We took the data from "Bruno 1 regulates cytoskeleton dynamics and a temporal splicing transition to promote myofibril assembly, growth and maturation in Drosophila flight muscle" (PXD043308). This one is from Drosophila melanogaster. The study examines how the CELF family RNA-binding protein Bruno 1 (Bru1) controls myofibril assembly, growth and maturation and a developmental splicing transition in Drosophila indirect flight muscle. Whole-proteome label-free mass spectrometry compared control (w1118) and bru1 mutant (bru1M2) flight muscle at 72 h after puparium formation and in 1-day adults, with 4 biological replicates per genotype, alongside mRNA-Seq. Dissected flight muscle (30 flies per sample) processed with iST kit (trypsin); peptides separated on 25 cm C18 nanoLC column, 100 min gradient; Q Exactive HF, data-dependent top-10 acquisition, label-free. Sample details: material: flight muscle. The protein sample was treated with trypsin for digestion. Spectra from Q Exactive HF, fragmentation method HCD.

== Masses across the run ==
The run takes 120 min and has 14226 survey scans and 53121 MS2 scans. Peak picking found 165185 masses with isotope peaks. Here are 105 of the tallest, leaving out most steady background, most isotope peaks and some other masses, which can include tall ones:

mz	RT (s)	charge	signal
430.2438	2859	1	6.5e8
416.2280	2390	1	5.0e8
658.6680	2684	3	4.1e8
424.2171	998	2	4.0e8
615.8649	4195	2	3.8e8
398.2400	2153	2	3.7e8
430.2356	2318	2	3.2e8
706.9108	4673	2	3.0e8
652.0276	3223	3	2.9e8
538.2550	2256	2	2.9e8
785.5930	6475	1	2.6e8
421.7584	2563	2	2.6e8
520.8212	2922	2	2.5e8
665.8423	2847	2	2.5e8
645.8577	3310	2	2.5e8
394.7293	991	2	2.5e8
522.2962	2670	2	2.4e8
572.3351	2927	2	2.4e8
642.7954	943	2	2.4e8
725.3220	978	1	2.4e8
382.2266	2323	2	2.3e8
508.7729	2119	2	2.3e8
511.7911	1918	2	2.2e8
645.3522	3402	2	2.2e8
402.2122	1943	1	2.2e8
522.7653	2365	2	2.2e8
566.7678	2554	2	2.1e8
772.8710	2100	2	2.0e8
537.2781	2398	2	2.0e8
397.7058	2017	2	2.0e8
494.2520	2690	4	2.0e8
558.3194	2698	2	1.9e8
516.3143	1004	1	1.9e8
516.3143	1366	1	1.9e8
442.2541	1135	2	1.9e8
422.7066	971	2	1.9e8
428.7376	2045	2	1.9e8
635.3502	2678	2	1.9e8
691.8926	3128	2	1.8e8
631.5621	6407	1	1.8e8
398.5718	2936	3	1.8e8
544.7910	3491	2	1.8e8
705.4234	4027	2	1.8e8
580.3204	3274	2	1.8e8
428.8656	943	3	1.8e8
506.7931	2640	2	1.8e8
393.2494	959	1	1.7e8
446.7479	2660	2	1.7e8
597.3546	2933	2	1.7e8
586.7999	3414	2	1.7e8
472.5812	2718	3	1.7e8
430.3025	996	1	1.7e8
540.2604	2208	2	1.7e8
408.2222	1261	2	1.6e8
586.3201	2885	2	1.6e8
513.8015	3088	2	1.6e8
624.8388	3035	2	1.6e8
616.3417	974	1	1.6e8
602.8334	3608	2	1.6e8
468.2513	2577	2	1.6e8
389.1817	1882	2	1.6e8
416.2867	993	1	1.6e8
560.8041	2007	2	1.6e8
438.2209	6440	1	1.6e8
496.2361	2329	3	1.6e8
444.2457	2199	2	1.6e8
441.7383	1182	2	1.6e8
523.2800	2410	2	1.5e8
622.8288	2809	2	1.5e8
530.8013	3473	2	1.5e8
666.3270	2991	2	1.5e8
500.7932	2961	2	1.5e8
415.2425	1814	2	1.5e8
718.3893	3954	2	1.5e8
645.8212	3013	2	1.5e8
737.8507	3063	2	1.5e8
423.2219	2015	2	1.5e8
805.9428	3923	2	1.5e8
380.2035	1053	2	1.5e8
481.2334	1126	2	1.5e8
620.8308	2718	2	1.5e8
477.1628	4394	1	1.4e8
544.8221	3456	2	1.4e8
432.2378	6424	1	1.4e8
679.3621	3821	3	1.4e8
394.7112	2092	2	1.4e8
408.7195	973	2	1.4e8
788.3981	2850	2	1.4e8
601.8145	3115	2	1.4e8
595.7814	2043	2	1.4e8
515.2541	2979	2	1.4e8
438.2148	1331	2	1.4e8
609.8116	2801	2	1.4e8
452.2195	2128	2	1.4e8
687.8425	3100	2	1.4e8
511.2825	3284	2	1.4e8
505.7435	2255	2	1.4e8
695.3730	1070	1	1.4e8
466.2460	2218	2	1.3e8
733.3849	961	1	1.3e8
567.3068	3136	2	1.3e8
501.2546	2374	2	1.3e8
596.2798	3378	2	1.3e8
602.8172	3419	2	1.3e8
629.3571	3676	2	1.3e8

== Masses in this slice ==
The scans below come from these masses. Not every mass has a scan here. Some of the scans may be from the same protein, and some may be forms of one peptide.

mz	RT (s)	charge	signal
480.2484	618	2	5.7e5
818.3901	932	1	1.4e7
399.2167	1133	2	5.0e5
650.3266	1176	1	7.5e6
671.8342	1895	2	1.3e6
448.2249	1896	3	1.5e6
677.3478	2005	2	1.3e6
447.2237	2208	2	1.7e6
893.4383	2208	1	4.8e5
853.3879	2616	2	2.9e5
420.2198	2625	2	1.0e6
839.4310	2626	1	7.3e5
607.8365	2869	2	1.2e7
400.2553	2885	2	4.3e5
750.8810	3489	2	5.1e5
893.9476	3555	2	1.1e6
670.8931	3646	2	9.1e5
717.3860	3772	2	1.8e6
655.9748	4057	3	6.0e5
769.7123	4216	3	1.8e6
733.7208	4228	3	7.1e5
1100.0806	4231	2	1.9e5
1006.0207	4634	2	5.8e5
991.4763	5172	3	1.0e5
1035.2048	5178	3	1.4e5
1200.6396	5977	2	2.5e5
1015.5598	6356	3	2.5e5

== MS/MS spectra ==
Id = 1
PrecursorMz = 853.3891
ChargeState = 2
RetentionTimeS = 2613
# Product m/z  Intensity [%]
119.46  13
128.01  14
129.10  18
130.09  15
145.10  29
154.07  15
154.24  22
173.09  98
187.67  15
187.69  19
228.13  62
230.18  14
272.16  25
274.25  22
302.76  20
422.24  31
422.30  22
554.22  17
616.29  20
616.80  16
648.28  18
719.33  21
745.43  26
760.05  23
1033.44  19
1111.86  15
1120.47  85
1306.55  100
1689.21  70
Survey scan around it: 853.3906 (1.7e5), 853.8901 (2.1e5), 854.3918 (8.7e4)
Peptide call: TAVQWSNAEADEQEK
Posterior probability: 99%
Source protein: Ribosome biogenesis protein BOP1 homolog (CG5033, Q7K0Y1)
Peaks accounted for: 129.10 is y1-H2O; 130.09 is y1-NH3; 145.10 is a2; 173.09 is b2; 228.13 is internal VQ; 272.16 is b3; 648.28 is y5; 1033.44 is y9; 1120.47 is y10; 1306.55 is y11

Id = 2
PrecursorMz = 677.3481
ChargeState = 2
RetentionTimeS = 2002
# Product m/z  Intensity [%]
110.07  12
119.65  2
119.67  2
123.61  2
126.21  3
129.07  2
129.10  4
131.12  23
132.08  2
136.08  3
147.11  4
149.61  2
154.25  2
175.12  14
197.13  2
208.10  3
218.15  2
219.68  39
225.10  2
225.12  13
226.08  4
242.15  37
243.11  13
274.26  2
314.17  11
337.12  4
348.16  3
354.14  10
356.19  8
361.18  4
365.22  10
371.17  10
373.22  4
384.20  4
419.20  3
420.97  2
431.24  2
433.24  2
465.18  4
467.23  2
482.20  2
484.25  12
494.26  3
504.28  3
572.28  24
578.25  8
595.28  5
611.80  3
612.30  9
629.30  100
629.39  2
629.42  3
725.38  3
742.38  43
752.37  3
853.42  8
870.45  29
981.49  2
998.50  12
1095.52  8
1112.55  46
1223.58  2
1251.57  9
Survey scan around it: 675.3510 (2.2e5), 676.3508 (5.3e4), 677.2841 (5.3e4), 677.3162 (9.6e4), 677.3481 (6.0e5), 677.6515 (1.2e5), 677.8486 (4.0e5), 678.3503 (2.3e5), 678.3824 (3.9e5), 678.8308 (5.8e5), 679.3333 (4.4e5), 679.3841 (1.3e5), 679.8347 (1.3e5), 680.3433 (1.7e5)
Peptide call: LQNQQIGPNGER
Posterior probability: 99%
Source protein: Mitochondrial glutamate carrier 2 (GC1, Q9VGF7)
Peaks accounted for: 175.12 is y1; 225.12 is b2-NH3; 242.15 is b2; 243.11 is internal QN; 356.19 is b3; 361.18 is y3; 371.17 is internal QNQ; 467.23 is b4-NH3; 484.25 is b4; 572.28 is y5; 595.28 is b5-NH3; 611.80 is y11-H2O++; 612.30 is y11-NH3++; 629.30 is y6; 742.38 is y7; 853.42 is y8-NH3; 870.45 is y8; 998.50 is y9; 1095.52 is y10-NH3; 1112.55 is y10; 1223.58 is y11-NH3

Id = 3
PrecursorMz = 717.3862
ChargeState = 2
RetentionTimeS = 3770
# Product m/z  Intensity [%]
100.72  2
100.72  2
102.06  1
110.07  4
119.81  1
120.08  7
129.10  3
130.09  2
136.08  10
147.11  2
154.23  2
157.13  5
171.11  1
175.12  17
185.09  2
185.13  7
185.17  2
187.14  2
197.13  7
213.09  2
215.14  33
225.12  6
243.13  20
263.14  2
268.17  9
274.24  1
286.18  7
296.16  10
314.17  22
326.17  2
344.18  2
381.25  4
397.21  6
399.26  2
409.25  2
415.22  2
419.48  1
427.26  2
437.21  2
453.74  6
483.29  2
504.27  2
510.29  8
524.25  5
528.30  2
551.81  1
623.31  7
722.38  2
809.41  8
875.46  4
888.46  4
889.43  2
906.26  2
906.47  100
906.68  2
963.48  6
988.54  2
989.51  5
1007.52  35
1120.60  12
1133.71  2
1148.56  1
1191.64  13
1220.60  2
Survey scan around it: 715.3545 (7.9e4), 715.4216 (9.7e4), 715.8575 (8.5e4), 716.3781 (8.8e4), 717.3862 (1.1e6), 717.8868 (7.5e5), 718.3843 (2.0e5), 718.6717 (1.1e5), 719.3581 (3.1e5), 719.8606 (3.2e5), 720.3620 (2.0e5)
Peptide call: ELALTPSVVSFDR
Posterior probability: 99%
Source protein: Glycine--tRNA ligase (GlyRS, Q9VUK8)
Peaks accounted for: 102.06 is a1; 120.08 is immonium F; 157.13 is internal LA-CO; 175.12 is y1; 185.09 is internal PS; 185.13 is internal LA; 215.14 is a2; 225.12 is b2-H2O; 243.13 is b2; 286.18 is a3; 296.16 is b3-H2O; 314.17 is b3; 409.25 is b4-H2O; 427.26 is b4; 437.21 is y3; 453.74 is y8++; 504.27 is y9++; 510.29 is b5-H2O; 524.25 is y4; 528.30 is b5; 623.31 is y5; 722.38 is y6; 809.41 is y7; 888.46 is y8-H2O; 889.43 is y8-NH3; 906.47 is y8; 989.51 is y9-H2O; 1007.52 is y9; 1120.60 is y10; 1191.64 is y11

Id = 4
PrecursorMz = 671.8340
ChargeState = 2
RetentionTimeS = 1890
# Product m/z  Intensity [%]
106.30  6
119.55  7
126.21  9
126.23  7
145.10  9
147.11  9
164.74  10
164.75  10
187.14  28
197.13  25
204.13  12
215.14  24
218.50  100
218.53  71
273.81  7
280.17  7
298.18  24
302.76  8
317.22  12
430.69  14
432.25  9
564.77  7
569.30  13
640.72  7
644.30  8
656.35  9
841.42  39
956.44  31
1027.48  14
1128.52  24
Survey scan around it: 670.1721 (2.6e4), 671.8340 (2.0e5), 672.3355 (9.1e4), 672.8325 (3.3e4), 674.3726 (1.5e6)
Peptide call: LTTADGQSHDLGK
Posterior probability: 99%
Source protein: Glycine--tRNA ligase (GlyRS, Q9VUK8)
Peaks accounted for: 147.11 is y1; 187.14 is a2; 197.13 is b2-H2O; 204.13 is y2; 215.14 is b2; 298.18 is b3-H2O; 317.22 is y3; 432.25 is y4; 564.77 is y11++; 569.30 is y5; 841.42 is y8; 956.44 is y9; 1027.48 is y10; 1128.52 is y11

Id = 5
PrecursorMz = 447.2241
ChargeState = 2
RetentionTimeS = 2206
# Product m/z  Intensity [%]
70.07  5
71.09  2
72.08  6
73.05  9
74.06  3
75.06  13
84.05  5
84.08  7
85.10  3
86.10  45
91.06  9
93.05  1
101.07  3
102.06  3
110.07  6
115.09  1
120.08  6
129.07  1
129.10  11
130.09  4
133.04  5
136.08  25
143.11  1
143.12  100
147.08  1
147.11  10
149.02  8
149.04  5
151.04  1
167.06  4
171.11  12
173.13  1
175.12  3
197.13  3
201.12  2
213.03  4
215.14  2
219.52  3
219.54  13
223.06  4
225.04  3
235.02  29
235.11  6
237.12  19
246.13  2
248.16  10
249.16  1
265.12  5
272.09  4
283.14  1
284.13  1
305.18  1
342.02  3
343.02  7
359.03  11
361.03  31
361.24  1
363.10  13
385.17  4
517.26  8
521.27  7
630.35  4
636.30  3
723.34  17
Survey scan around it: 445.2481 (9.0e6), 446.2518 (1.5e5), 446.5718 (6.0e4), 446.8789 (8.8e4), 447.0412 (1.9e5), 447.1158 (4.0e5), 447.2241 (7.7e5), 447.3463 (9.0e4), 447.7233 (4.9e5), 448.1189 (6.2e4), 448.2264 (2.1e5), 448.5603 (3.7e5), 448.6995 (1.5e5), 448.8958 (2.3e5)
Peptide call: GISDC[+57.0215]ITK
Posterior probability: 99%
Source protein: Mitochondrial glutamate carrier 2 (GC1, Q9VGF7)
Peaks accounted for: 74.06 is immonium T; 84.08 is immonium K-NH3; 86.10 is immonium L/I; 129.10 is y1-H2O; 130.09 is y1-NH3; 133.04 is immonium C(cam); 143.12 is a2; 147.11 is y1; 171.11 is b2; 248.16 is y2; 361.24 is y3; 363.10 is internal SDC[+57.0215]; 521.27 is y4; 636.30 is y5; 723.34 is y6

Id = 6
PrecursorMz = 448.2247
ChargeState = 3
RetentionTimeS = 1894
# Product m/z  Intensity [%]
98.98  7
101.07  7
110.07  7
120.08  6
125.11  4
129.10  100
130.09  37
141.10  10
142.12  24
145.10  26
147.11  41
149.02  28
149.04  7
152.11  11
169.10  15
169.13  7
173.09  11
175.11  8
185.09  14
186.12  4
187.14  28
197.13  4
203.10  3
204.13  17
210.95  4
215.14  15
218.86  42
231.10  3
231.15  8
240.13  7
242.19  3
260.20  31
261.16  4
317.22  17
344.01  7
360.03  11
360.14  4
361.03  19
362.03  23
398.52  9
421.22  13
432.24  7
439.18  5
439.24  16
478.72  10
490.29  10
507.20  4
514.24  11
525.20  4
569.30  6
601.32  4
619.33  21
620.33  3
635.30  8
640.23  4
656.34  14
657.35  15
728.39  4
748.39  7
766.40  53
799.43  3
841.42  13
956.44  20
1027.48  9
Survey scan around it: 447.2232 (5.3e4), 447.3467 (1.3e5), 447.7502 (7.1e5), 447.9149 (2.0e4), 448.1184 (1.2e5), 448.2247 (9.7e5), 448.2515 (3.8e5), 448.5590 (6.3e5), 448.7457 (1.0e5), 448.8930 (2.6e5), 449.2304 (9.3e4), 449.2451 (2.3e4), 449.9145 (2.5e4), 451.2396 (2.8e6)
Same neutral mass as scan 4, at another charge and at about the same time. Recurring here: scan 4's y1, y2, y3, y4, y5, y8, y9 and y10.
Peptide call: LTTADGQSHDLGK
Posterior probability: 99%
Source protein: Glycine--tRNA ligase (GlyRS, Q9VUK8)
Peaks accounted for: 101.07 is immonium Q; 110.07 is immonium H; 129.10 is y1-H2O; 130.09 is y1-NH3; 147.11 is y1; 186.12 is y2-H2O; 187.14 is a2; 197.13 is b2-H2O; 204.13 is y2; 215.14 is b2; 317.22 is y3; 421.22 is y8++; 432.24 is y4; 478.72 is y9++; 514.24 is y10++; 569.30 is y5; 656.34 is y6; 766.40 is y7-H2O; 841.42 is y8; 956.44 is y9; 1027.48 is y10

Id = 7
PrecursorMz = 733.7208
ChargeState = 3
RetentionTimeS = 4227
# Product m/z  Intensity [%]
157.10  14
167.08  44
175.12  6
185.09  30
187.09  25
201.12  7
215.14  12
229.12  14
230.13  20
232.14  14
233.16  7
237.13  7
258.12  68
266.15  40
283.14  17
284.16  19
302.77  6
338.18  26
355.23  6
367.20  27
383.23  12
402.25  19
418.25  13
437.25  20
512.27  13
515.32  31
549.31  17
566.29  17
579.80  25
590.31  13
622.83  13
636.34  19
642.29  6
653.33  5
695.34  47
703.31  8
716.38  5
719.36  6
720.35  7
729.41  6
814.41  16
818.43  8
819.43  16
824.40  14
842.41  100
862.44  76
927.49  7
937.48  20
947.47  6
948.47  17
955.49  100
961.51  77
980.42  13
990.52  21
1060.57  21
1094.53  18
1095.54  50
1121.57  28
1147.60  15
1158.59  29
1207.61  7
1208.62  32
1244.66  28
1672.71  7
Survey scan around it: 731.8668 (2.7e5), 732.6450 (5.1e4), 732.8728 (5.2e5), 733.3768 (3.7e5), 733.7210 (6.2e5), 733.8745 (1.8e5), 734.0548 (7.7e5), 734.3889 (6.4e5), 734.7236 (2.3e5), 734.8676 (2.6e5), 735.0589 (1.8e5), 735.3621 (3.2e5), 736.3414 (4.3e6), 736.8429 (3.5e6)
Peptide call: TVHVEEFIPSVVEPSFGIGR
Posterior probability: 99%
Source protein: Glycine--tRNA ligase (GlyRS, Q9VUK8)
Peaks accounted for: 157.10 is internal PS-CO; 167.08 is internal PS-H2O; 175.12 is y1; 185.09 is internal PS; 201.12 is b2; 229.12 is internal VE; 232.14 is y2; 237.13 is internal VH; 266.15 is internal PSV-H2O; 284.16 is internal PSV; 338.18 is b3; 367.20 is y7++; 383.23 is internal PSVV; 402.25 is y4; 437.25 is b4; 512.27 is internal PSVVE; 549.31 is y5; 566.29 is b5; 622.83 is y12++; 636.34 is y6; 695.34 is b6; 716.38 is y7-NH3; 814.41 is a7; 824.40 is b7-H2O; 842.41 is b7; 862.44 is y8; 927.49 is a8; 937.48 is b8-H2O; 955.49 is b8; 961.51 is y9; 1060.57 is y10; 1121.57 is b10-H2O; 1147.60 is y11; 1244.66 is y12

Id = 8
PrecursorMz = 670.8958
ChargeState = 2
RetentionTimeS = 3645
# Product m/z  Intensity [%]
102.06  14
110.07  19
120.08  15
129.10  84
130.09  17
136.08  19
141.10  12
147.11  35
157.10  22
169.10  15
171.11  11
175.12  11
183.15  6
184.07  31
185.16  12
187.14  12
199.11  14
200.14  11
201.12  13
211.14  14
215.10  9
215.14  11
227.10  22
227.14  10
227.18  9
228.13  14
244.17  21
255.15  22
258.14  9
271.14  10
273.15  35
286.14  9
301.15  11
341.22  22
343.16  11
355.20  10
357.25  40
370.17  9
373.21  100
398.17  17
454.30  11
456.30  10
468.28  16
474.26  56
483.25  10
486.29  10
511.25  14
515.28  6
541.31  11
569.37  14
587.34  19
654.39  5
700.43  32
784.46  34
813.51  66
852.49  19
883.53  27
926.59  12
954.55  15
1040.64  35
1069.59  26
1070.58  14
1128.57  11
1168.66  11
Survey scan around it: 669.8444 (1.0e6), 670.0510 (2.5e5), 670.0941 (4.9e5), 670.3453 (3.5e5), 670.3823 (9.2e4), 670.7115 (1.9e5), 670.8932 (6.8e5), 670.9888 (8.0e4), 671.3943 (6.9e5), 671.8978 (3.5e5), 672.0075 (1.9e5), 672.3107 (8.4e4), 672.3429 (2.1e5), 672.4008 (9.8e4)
Peptide call: GSGVNILLITPEK
Posterior probability: 99%
Source protein: Mitochondrial glutamate carrier 2 (GC1, Q9VGF7)
Peaks accounted for: 102.06 is immonium E; 129.10 is y1-H2O; 130.09 is y1-NH3; 147.11 is y1; 184.07 is b3-H2O; 258.14 is y2-H2O; 271.14 is internal GVN; 273.15 is a4; 301.15 is b4; 341.22 is internal NIL; 355.20 is y3-H2O; 373.21 is y3; 398.17 is b5-NH3; 454.30 is internal NILL; 474.26 is y4; 511.25 is b6-NH3; 587.34 is y5; 700.43 is y6; 813.51 is y7; 926.59 is y8; 1040.64 is y9

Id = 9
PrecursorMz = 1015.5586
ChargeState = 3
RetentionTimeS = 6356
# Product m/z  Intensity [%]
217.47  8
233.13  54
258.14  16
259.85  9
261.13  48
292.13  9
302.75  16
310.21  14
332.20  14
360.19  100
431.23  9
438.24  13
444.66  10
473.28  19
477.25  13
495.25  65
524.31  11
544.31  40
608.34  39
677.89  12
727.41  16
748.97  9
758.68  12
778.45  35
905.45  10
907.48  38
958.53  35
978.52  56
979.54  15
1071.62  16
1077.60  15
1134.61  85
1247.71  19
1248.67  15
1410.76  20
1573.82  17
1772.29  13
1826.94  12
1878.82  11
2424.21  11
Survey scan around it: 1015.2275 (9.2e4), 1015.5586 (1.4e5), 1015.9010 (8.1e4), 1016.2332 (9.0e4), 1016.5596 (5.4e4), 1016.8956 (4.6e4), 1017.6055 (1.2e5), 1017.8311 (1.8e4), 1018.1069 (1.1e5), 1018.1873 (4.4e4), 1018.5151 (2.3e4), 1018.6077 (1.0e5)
Peptide call: M[+15.9949]IVIAPLFGIAQTVYYLGVAEGLLGYQK as its M+1 isotope
Posterior probability: 98%
Source protein: Mitochondrial glutamate carrier 2 (GC1, Q9VGF7)
Peaks accounted for: 233.13 is a2; 258.14 is y2-NH3; 261.13 is b2; 292.13 is internal YQ; 332.20 is a3; 360.19 is b3; 438.24 is y3; 473.28 is b4; 477.25 is y4-H2O; 495.25 is y4; 544.31 is b5; 608.34 is y5; 778.45 is y7; 907.48 is y8; 958.53 is b9; 978.52 is y9; 1071.62 is b10; 1077.60 is y10; 1134.61 is y11; 1247.71 is y12; 1410.76 is y13; 1573.82 is y14

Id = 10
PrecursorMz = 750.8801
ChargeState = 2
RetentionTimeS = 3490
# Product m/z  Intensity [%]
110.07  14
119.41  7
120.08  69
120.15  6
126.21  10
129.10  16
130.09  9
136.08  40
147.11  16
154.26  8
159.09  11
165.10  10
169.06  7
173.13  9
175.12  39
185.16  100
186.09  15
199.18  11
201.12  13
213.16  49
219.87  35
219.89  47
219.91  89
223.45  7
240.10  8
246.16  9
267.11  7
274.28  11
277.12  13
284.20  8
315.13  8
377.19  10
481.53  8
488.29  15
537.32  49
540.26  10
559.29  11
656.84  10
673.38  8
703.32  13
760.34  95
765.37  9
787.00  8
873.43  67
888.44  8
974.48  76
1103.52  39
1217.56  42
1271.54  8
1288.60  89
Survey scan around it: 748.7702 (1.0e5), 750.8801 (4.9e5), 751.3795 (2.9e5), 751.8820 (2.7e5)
Peptide call: LVANETLGYYMAR
Posterior probability: 99%
Source protein: Glycine--tRNA ligase (GlyRS, Q9VUK8)
Peaks accounted for: 136.08 is immonium Y; 175.12 is y1; 185.16 is a2; 186.09 is internal AN; 213.16 is b2; 246.16 is y2; 284.20 is b3; 315.13 is internal ANE; 377.19 is y3; 540.26 is y4; 703.32 is y5; 760.34 is y6; 873.43 is y7; 974.48 is y8; 1103.52 is y9; 1217.56 is y10; 1288.60 is y11

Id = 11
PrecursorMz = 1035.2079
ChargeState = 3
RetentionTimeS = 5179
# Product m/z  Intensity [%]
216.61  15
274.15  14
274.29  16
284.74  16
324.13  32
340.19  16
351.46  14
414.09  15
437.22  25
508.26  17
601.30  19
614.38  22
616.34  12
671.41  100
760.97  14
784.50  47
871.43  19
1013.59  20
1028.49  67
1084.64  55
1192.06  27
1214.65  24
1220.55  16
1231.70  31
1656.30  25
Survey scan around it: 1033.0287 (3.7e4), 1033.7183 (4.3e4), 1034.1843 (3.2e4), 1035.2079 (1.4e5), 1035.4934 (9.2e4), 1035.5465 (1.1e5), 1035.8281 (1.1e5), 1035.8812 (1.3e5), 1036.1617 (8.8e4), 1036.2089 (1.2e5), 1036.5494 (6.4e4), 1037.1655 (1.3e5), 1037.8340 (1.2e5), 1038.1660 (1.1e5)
Peptide call: SPLTGNDLTEPIEFNLMFATQIGPTGLVK
Posterior probability: 90%
Source protein: Glycine--tRNA ligase (GlyRS, Q9VUK8)
Peaks accounted for: 340.19 is internal EPI; 601.30 is internal PIEFN; 614.38 is y6; 671.41 is y7; 784.50 is y8; 1013.59 is y10; 1028.49 is b10; 1084.64 is y11; 1231.70 is y12

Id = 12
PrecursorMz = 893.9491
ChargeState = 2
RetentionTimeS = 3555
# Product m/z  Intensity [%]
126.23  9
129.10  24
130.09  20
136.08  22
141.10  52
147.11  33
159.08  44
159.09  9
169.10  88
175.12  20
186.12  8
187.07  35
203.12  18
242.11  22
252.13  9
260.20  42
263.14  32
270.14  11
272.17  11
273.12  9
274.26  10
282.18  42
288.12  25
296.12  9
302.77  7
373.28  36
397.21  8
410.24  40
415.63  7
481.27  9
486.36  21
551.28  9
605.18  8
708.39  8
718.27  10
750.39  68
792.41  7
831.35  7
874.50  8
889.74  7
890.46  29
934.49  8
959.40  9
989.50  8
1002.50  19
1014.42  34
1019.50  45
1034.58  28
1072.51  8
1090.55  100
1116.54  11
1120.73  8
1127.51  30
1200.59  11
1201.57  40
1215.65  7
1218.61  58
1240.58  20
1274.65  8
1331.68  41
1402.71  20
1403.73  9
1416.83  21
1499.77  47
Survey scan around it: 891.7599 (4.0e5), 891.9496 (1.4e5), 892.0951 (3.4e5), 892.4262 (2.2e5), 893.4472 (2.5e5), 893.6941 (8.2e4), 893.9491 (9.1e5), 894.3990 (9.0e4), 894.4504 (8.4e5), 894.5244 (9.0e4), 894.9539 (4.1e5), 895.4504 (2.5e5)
Peptide call: DATPALQAEC[+57.0215]EDIIIK
Posterior probability: 99%
Source protein: Glycine--tRNA ligase (GlyRS, Q9VUK8)
Peaks accounted for: 129.10 is y1-H2O; 130.09 is y1-NH3; 141.10 is internal PA-CO; 147.11 is y1; 159.08 is a2; 169.10 is internal PA; 187.07 is b2; 252.13 is internal ATP-H2O; 260.20 is y2; 270.14 is internal ATP; 282.18 is internal PAL; 288.12 is b3; 373.28 is y3; 481.27 is internal PALQA; 486.36 is y4; 551.28 is b6-H2O; 750.39 is y13++; 792.41 is y14-NH3++; 890.46 is y7; 1019.50 is y8; 1090.55 is y9; 1200.59 is y10-H2O; 1201.57 is y10-NH3; 1218.61 is y10; 1331.68 is y11; 1402.71 is y12; 1499.77 is y13

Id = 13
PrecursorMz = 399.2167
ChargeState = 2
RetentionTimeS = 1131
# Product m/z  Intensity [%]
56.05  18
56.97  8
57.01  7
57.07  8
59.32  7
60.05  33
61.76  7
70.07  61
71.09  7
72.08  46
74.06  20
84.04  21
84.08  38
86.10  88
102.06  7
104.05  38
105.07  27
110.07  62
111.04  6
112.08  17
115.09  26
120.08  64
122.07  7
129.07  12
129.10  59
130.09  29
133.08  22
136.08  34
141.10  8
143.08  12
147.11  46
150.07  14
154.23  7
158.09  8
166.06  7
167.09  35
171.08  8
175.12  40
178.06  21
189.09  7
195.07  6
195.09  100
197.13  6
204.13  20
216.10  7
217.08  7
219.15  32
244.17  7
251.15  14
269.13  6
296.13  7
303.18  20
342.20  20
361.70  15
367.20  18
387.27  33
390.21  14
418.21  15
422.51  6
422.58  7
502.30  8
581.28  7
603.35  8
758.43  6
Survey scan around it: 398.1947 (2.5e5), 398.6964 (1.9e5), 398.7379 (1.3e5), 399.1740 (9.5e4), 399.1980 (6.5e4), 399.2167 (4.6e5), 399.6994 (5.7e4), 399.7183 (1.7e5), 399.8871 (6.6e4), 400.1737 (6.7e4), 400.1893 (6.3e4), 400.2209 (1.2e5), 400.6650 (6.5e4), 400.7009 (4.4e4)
Peptide call: GHTDLVR
Posterior probability: 75%
Could also be: GHTDIVR (10%)
These differ only by I and L, which have the same mass.
Source protein: Ribosome biogenesis protein BOP1 homolog (CG5033, Q7K0Y1)
Peaks accounted for (top candidate): 72.08 is immonium V; 74.06 is immonium T; 86.10 is immonium L/I; 110.07 is immonium H; 158.09 is y1-NH3; 167.09 is a2; 175.12 is y1; 195.09 is b2; 296.13 is b3; 361.70 is y6-H2O++; 387.27 is y3; 390.21 is p-H2O++; 502.30 is y4; 603.35 is y5

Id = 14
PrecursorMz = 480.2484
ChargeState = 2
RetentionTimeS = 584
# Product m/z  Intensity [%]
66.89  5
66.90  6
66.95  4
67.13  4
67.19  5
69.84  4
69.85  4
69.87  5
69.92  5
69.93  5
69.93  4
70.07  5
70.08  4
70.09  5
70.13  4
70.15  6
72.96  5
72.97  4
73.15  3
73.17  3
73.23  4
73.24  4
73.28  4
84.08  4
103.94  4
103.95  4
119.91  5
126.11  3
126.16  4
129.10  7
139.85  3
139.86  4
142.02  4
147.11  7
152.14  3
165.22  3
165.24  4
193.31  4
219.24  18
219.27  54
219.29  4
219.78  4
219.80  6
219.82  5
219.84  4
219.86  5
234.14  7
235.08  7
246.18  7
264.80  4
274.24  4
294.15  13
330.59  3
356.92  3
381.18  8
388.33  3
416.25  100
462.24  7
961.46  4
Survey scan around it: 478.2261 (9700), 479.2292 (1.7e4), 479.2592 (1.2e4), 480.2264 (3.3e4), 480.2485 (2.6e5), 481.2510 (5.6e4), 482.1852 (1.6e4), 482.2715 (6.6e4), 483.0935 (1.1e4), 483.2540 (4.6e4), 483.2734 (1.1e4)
Peptide call: unassigned

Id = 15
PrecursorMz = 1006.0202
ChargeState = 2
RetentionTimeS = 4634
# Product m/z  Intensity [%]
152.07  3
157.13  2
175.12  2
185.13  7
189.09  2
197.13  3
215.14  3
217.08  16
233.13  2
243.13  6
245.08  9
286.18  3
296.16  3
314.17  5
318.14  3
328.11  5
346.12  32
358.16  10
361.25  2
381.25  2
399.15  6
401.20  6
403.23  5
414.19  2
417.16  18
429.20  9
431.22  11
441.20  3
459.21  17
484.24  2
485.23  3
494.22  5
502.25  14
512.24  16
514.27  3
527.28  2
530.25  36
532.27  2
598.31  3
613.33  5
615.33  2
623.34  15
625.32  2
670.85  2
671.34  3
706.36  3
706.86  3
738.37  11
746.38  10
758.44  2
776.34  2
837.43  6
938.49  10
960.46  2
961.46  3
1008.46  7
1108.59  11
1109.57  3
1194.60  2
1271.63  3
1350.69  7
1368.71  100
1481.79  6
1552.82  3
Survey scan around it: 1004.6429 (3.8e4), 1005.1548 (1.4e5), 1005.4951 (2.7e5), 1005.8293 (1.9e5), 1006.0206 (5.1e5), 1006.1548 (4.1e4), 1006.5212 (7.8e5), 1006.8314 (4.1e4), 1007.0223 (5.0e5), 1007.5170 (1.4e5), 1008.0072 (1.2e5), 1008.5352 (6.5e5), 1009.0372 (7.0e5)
Peptide call: TDEIAIPYGITVDFDTLK
Posterior probability: 99%
Source protein: Glycine--tRNA ligase (GlyRS, Q9VUK8)
Peaks accounted for: 157.13 is internal IA-CO; 185.13 is internal IA; 189.09 is a2; 197.13 is internal IT-H2O; 215.14 is internal IT; 217.08 is b2; 243.13 is internal EI; 245.08 is internal DE; 296.16 is internal EIA-H2O; 314.17 is internal EIA; 318.14 is internal PYG; 328.11 is b3-H2O; 346.12 is b3; 358.16 is internal DEI; 361.25 is y3; 429.20 is internal DEIA; 441.20 is b4-H2O; 459.21 is b4; 502.25 is a5; 512.24 is b5-H2O; 530.25 is b5; 532.27 is internal PYGIT; 623.34 is y5; 625.32 is b6-H2O; 738.37 is y6; 837.43 is y7; 938.49 is y8; 960.46 is b9; 961.46 is b9 isotope; 1108.59 is y10; 1271.63 is y11; 1350.69 is y12-H2O; 1368.71 is y12; 1481.79 is y13; 1552.82 is y14

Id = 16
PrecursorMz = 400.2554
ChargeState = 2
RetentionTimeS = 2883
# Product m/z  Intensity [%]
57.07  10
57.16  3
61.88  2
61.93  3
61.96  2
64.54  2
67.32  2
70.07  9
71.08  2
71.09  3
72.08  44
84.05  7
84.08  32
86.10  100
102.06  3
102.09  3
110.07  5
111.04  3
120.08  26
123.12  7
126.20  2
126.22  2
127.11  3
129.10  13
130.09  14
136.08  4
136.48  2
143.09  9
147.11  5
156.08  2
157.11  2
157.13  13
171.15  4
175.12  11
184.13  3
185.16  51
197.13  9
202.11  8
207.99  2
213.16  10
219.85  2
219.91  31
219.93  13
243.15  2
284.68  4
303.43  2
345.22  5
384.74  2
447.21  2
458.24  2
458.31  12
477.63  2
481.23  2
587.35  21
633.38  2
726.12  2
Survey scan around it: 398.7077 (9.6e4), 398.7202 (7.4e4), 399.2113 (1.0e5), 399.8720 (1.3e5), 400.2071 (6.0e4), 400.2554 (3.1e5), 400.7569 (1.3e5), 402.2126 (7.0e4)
Peptide call: LVELGIR
Posterior probability: 85%
Source protein: Probable beta-hexosaminidase fdl (fdl, Q8WSF3)
Peaks accounted for: 72.08 is immonium V; 84.05 is immonium E-H2O; 86.10 is immonium L/I; 102.06 is immonium E; 157.11 is y1-H2O; 175.12 is y1; 185.16 is a2; 213.16 is b2; 345.22 is y3; 458.31 is y4; 587.35 is y5

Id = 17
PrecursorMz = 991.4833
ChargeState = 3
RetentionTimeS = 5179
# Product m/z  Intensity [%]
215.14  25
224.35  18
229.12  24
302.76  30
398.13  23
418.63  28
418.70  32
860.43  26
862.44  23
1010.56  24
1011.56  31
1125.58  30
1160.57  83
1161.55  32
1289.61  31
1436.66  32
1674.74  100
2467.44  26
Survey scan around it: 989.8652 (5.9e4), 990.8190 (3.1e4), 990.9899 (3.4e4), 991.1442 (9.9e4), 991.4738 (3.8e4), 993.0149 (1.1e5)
Peptide call: no peptide assigned

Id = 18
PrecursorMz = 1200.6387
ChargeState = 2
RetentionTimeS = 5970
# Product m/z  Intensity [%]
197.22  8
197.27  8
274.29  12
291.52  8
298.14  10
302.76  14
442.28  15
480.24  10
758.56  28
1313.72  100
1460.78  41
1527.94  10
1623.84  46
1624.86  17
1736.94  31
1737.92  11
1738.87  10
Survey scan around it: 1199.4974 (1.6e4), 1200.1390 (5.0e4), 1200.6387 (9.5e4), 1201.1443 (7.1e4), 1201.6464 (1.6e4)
Peptide call: DVTFSIIYFPLFATLNDLGPR as its M+1 isotope
Posterior probability: 90%
Source protein: Mitochondrial glutamate carrier 2 (GC1, Q9VGF7)
Peaks accounted for: 298.14 is b3-H2O; 442.28 is y4; 1313.72 is y12; 1460.78 is y13; 1623.84 is y14; 1736.94 is y15

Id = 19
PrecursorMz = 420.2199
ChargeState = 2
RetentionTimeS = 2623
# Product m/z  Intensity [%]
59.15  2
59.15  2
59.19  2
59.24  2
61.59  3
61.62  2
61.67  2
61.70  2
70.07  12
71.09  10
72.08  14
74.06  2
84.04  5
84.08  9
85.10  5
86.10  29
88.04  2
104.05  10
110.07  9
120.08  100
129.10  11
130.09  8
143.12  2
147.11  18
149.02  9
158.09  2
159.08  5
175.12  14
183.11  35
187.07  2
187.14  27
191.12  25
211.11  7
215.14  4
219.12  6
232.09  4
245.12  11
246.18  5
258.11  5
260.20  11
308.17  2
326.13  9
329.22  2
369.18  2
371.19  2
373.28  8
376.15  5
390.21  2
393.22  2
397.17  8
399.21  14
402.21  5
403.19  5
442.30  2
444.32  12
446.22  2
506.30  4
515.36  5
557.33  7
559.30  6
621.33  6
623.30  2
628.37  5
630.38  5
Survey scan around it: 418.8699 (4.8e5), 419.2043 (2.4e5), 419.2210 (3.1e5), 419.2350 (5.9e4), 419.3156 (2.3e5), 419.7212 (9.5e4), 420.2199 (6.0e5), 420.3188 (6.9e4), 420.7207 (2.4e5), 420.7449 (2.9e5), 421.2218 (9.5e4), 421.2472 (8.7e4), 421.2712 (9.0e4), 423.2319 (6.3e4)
Peptide call: FADLM[+15.9949]VK
Posterior probability: 99%
Source protein: Glycine--tRNA ligase (GlyRS, Q9VUK8)
Peaks accounted for: 72.08 is immonium V; 84.08 is immonium K-NH3; 86.10 is immonium L/I; 88.04 is immonium D; 104.05 is immonium M; 120.08 is immonium F; 129.10 is y1-H2O; 130.09 is y1-NH3; 147.11 is y1; 159.08 is internal AD-CO; 187.07 is internal AD; 191.12 is a2; 219.12 is b2; 246.18 is y2; 376.15 is internal DLM[+15.9949]; 393.22 is y3; 442.30 is y4-CH4SO; 506.30 is y4; 557.33 is y5-CH4SO; 621.33 is y5; 628.37 is y6-CH4SO

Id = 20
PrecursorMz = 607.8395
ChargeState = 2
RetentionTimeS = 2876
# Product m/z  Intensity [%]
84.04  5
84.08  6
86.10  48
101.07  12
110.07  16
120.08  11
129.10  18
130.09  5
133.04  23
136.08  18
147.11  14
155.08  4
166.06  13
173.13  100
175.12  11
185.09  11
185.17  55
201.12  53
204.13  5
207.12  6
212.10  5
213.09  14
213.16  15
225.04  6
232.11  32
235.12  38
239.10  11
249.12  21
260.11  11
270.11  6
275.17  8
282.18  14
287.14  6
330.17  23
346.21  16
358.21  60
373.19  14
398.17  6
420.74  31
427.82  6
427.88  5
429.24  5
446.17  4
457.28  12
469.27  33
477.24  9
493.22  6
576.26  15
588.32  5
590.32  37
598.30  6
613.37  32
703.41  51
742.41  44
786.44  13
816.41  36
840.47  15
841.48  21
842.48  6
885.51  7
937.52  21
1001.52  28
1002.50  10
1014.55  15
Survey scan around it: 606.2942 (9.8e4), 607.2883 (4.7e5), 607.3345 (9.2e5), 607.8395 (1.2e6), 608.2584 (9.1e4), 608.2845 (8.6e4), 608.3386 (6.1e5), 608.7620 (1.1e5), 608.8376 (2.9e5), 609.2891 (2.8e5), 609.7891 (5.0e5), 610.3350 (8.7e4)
Peptide call: TVEVSEIVPNK
Posterior probability: 90%
Source protein: Glycine--tRNA ligase (GlyRS, Q9VUK8)
Peaks accounted for: 84.04 is immonium E-H2O; 84.08 is immonium K-NH3; 86.10 is immonium L/I; 129.10 is y1-H2O; 130.09 is y1-NH3; 147.11 is y1; 173.13 is a2; 201.12 is b2; 330.17 is b3; 358.21 is y3; 429.24 is b4; 457.28 is y4; 786.44 is y7; 885.51 is y8; 1014.55 is y9

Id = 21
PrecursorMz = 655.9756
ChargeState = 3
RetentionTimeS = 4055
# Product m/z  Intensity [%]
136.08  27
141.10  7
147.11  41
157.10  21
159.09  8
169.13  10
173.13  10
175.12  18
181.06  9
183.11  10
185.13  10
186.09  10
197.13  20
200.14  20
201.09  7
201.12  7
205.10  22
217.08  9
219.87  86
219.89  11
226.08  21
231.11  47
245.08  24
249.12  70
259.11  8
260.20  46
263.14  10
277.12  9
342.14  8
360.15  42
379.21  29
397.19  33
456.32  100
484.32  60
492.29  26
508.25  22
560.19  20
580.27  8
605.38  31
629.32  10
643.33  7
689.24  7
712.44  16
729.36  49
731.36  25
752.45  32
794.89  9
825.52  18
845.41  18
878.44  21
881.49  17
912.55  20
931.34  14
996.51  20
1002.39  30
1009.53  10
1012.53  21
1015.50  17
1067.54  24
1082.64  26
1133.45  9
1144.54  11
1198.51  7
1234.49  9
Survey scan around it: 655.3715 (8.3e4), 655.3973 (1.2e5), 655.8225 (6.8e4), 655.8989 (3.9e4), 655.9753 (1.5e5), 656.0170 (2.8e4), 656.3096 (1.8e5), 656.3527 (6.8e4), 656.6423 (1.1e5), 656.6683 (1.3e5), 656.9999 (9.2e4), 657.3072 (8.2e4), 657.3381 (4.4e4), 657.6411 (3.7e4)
Peptide call: EFTMAEIEHFC[+57.0215]DPVLK
Posterior probability: 99%
Source protein: Glycine--tRNA ligase (GlyRS, Q9VUK8)
Peaks accounted for: 147.11 is y1; 249.12 is a2; 259.11 is b2-H2O; 260.20 is y2; 277.12 is b2; 360.15 is b3-H2O; 456.32 is y4; 508.25 is y8++; 560.19 is internal HFC[+57.0215]D; 629.32 is y10++; 729.36 is y12++; 731.36 is y6; 794.89 is y13++; 845.41 is y14++; 878.44 is y7; 1015.50 is y8; 1144.54 is y9

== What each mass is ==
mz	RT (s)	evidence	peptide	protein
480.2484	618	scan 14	unlabelled	-
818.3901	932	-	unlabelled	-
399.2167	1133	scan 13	GHTDLVR (I or L uncertain)	CG5033
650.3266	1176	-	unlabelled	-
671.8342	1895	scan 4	LTTADGQSHDLGK	GlyRS
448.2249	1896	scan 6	LTTADGQSHDLGK	GlyRS
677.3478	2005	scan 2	LQNQQIGPNGER	GC1
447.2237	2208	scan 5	GISDC[+57.0215]ITK	GC1
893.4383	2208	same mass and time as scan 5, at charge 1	GISDC[+57.0215]ITK	GC1
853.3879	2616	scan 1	TAVQWSNAEADEQEK	CG5033
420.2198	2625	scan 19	FADLM[+15.9949]VK	GlyRS
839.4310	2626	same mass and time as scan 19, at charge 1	FADLM[+15.9949]VK	GlyRS
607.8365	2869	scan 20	TVEVSEIVPNK	GlyRS
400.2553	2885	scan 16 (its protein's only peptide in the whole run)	LVELGIR	fdl (rests on one peptide)
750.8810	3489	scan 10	LVANETLGYYMAR	GlyRS
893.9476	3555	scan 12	DATPALQAEC[+57.0215]EDIIIK	GlyRS
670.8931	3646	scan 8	GSGVNILLITPEK	GC1
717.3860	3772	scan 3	ELALTPSVVSFDR	GlyRS
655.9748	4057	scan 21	EFTMAEIEHFC[+57.0215]DPVLK	GlyRS
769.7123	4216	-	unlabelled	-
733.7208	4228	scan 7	TVHVEEFIPSVVEPSFGIGR	GlyRS
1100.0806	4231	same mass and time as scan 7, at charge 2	TVHVEEFIPSVVEPSFGIGR	GlyRS
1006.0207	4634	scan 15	TDEIAIPYGITVDFDTLK	GlyRS
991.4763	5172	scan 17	unlabelled	-
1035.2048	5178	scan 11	SPLTGNDLTEPIEFNLMFATQIGPTGLVK	GlyRS
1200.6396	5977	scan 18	DVTFSIIYFPLFATLNDLGPR as its M+1 isotope	GC1
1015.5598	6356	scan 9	M[+15.9949]IVIAPLFGIAQTVYYLGVAEGLLGYQK as its M+1 isotope	GC1

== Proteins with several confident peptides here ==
- Scans 1 and 13: 2 peptides of Ribosome biogenesis protein BOP1 homolog (CG5033, Q7K0Y1). These scans cover residues 445-451 and 549-563 of its 784 residues.
- Scans 2, 5, 8, 9 and 18: 5 peptides of Mitochondrial glutamate carrier 2 (GC1, Q9VGF7). These scans cover residues 49-60, 84-96, 196-216, 268-275 and 293-320 of its 321 residues.
- Scans 3, 4, 6, 7, 10, 11, 12, 15, 19, 20 and 21: 10 peptides of Glycine--tRNA ligase (GlyRS, Q9VUK8). These scans cover residues 141-153, 230-236, 262-277, 297-325, 377-392, 432-444, 523-533, 574-586, 597-616 and 694-711 of its 765 residues.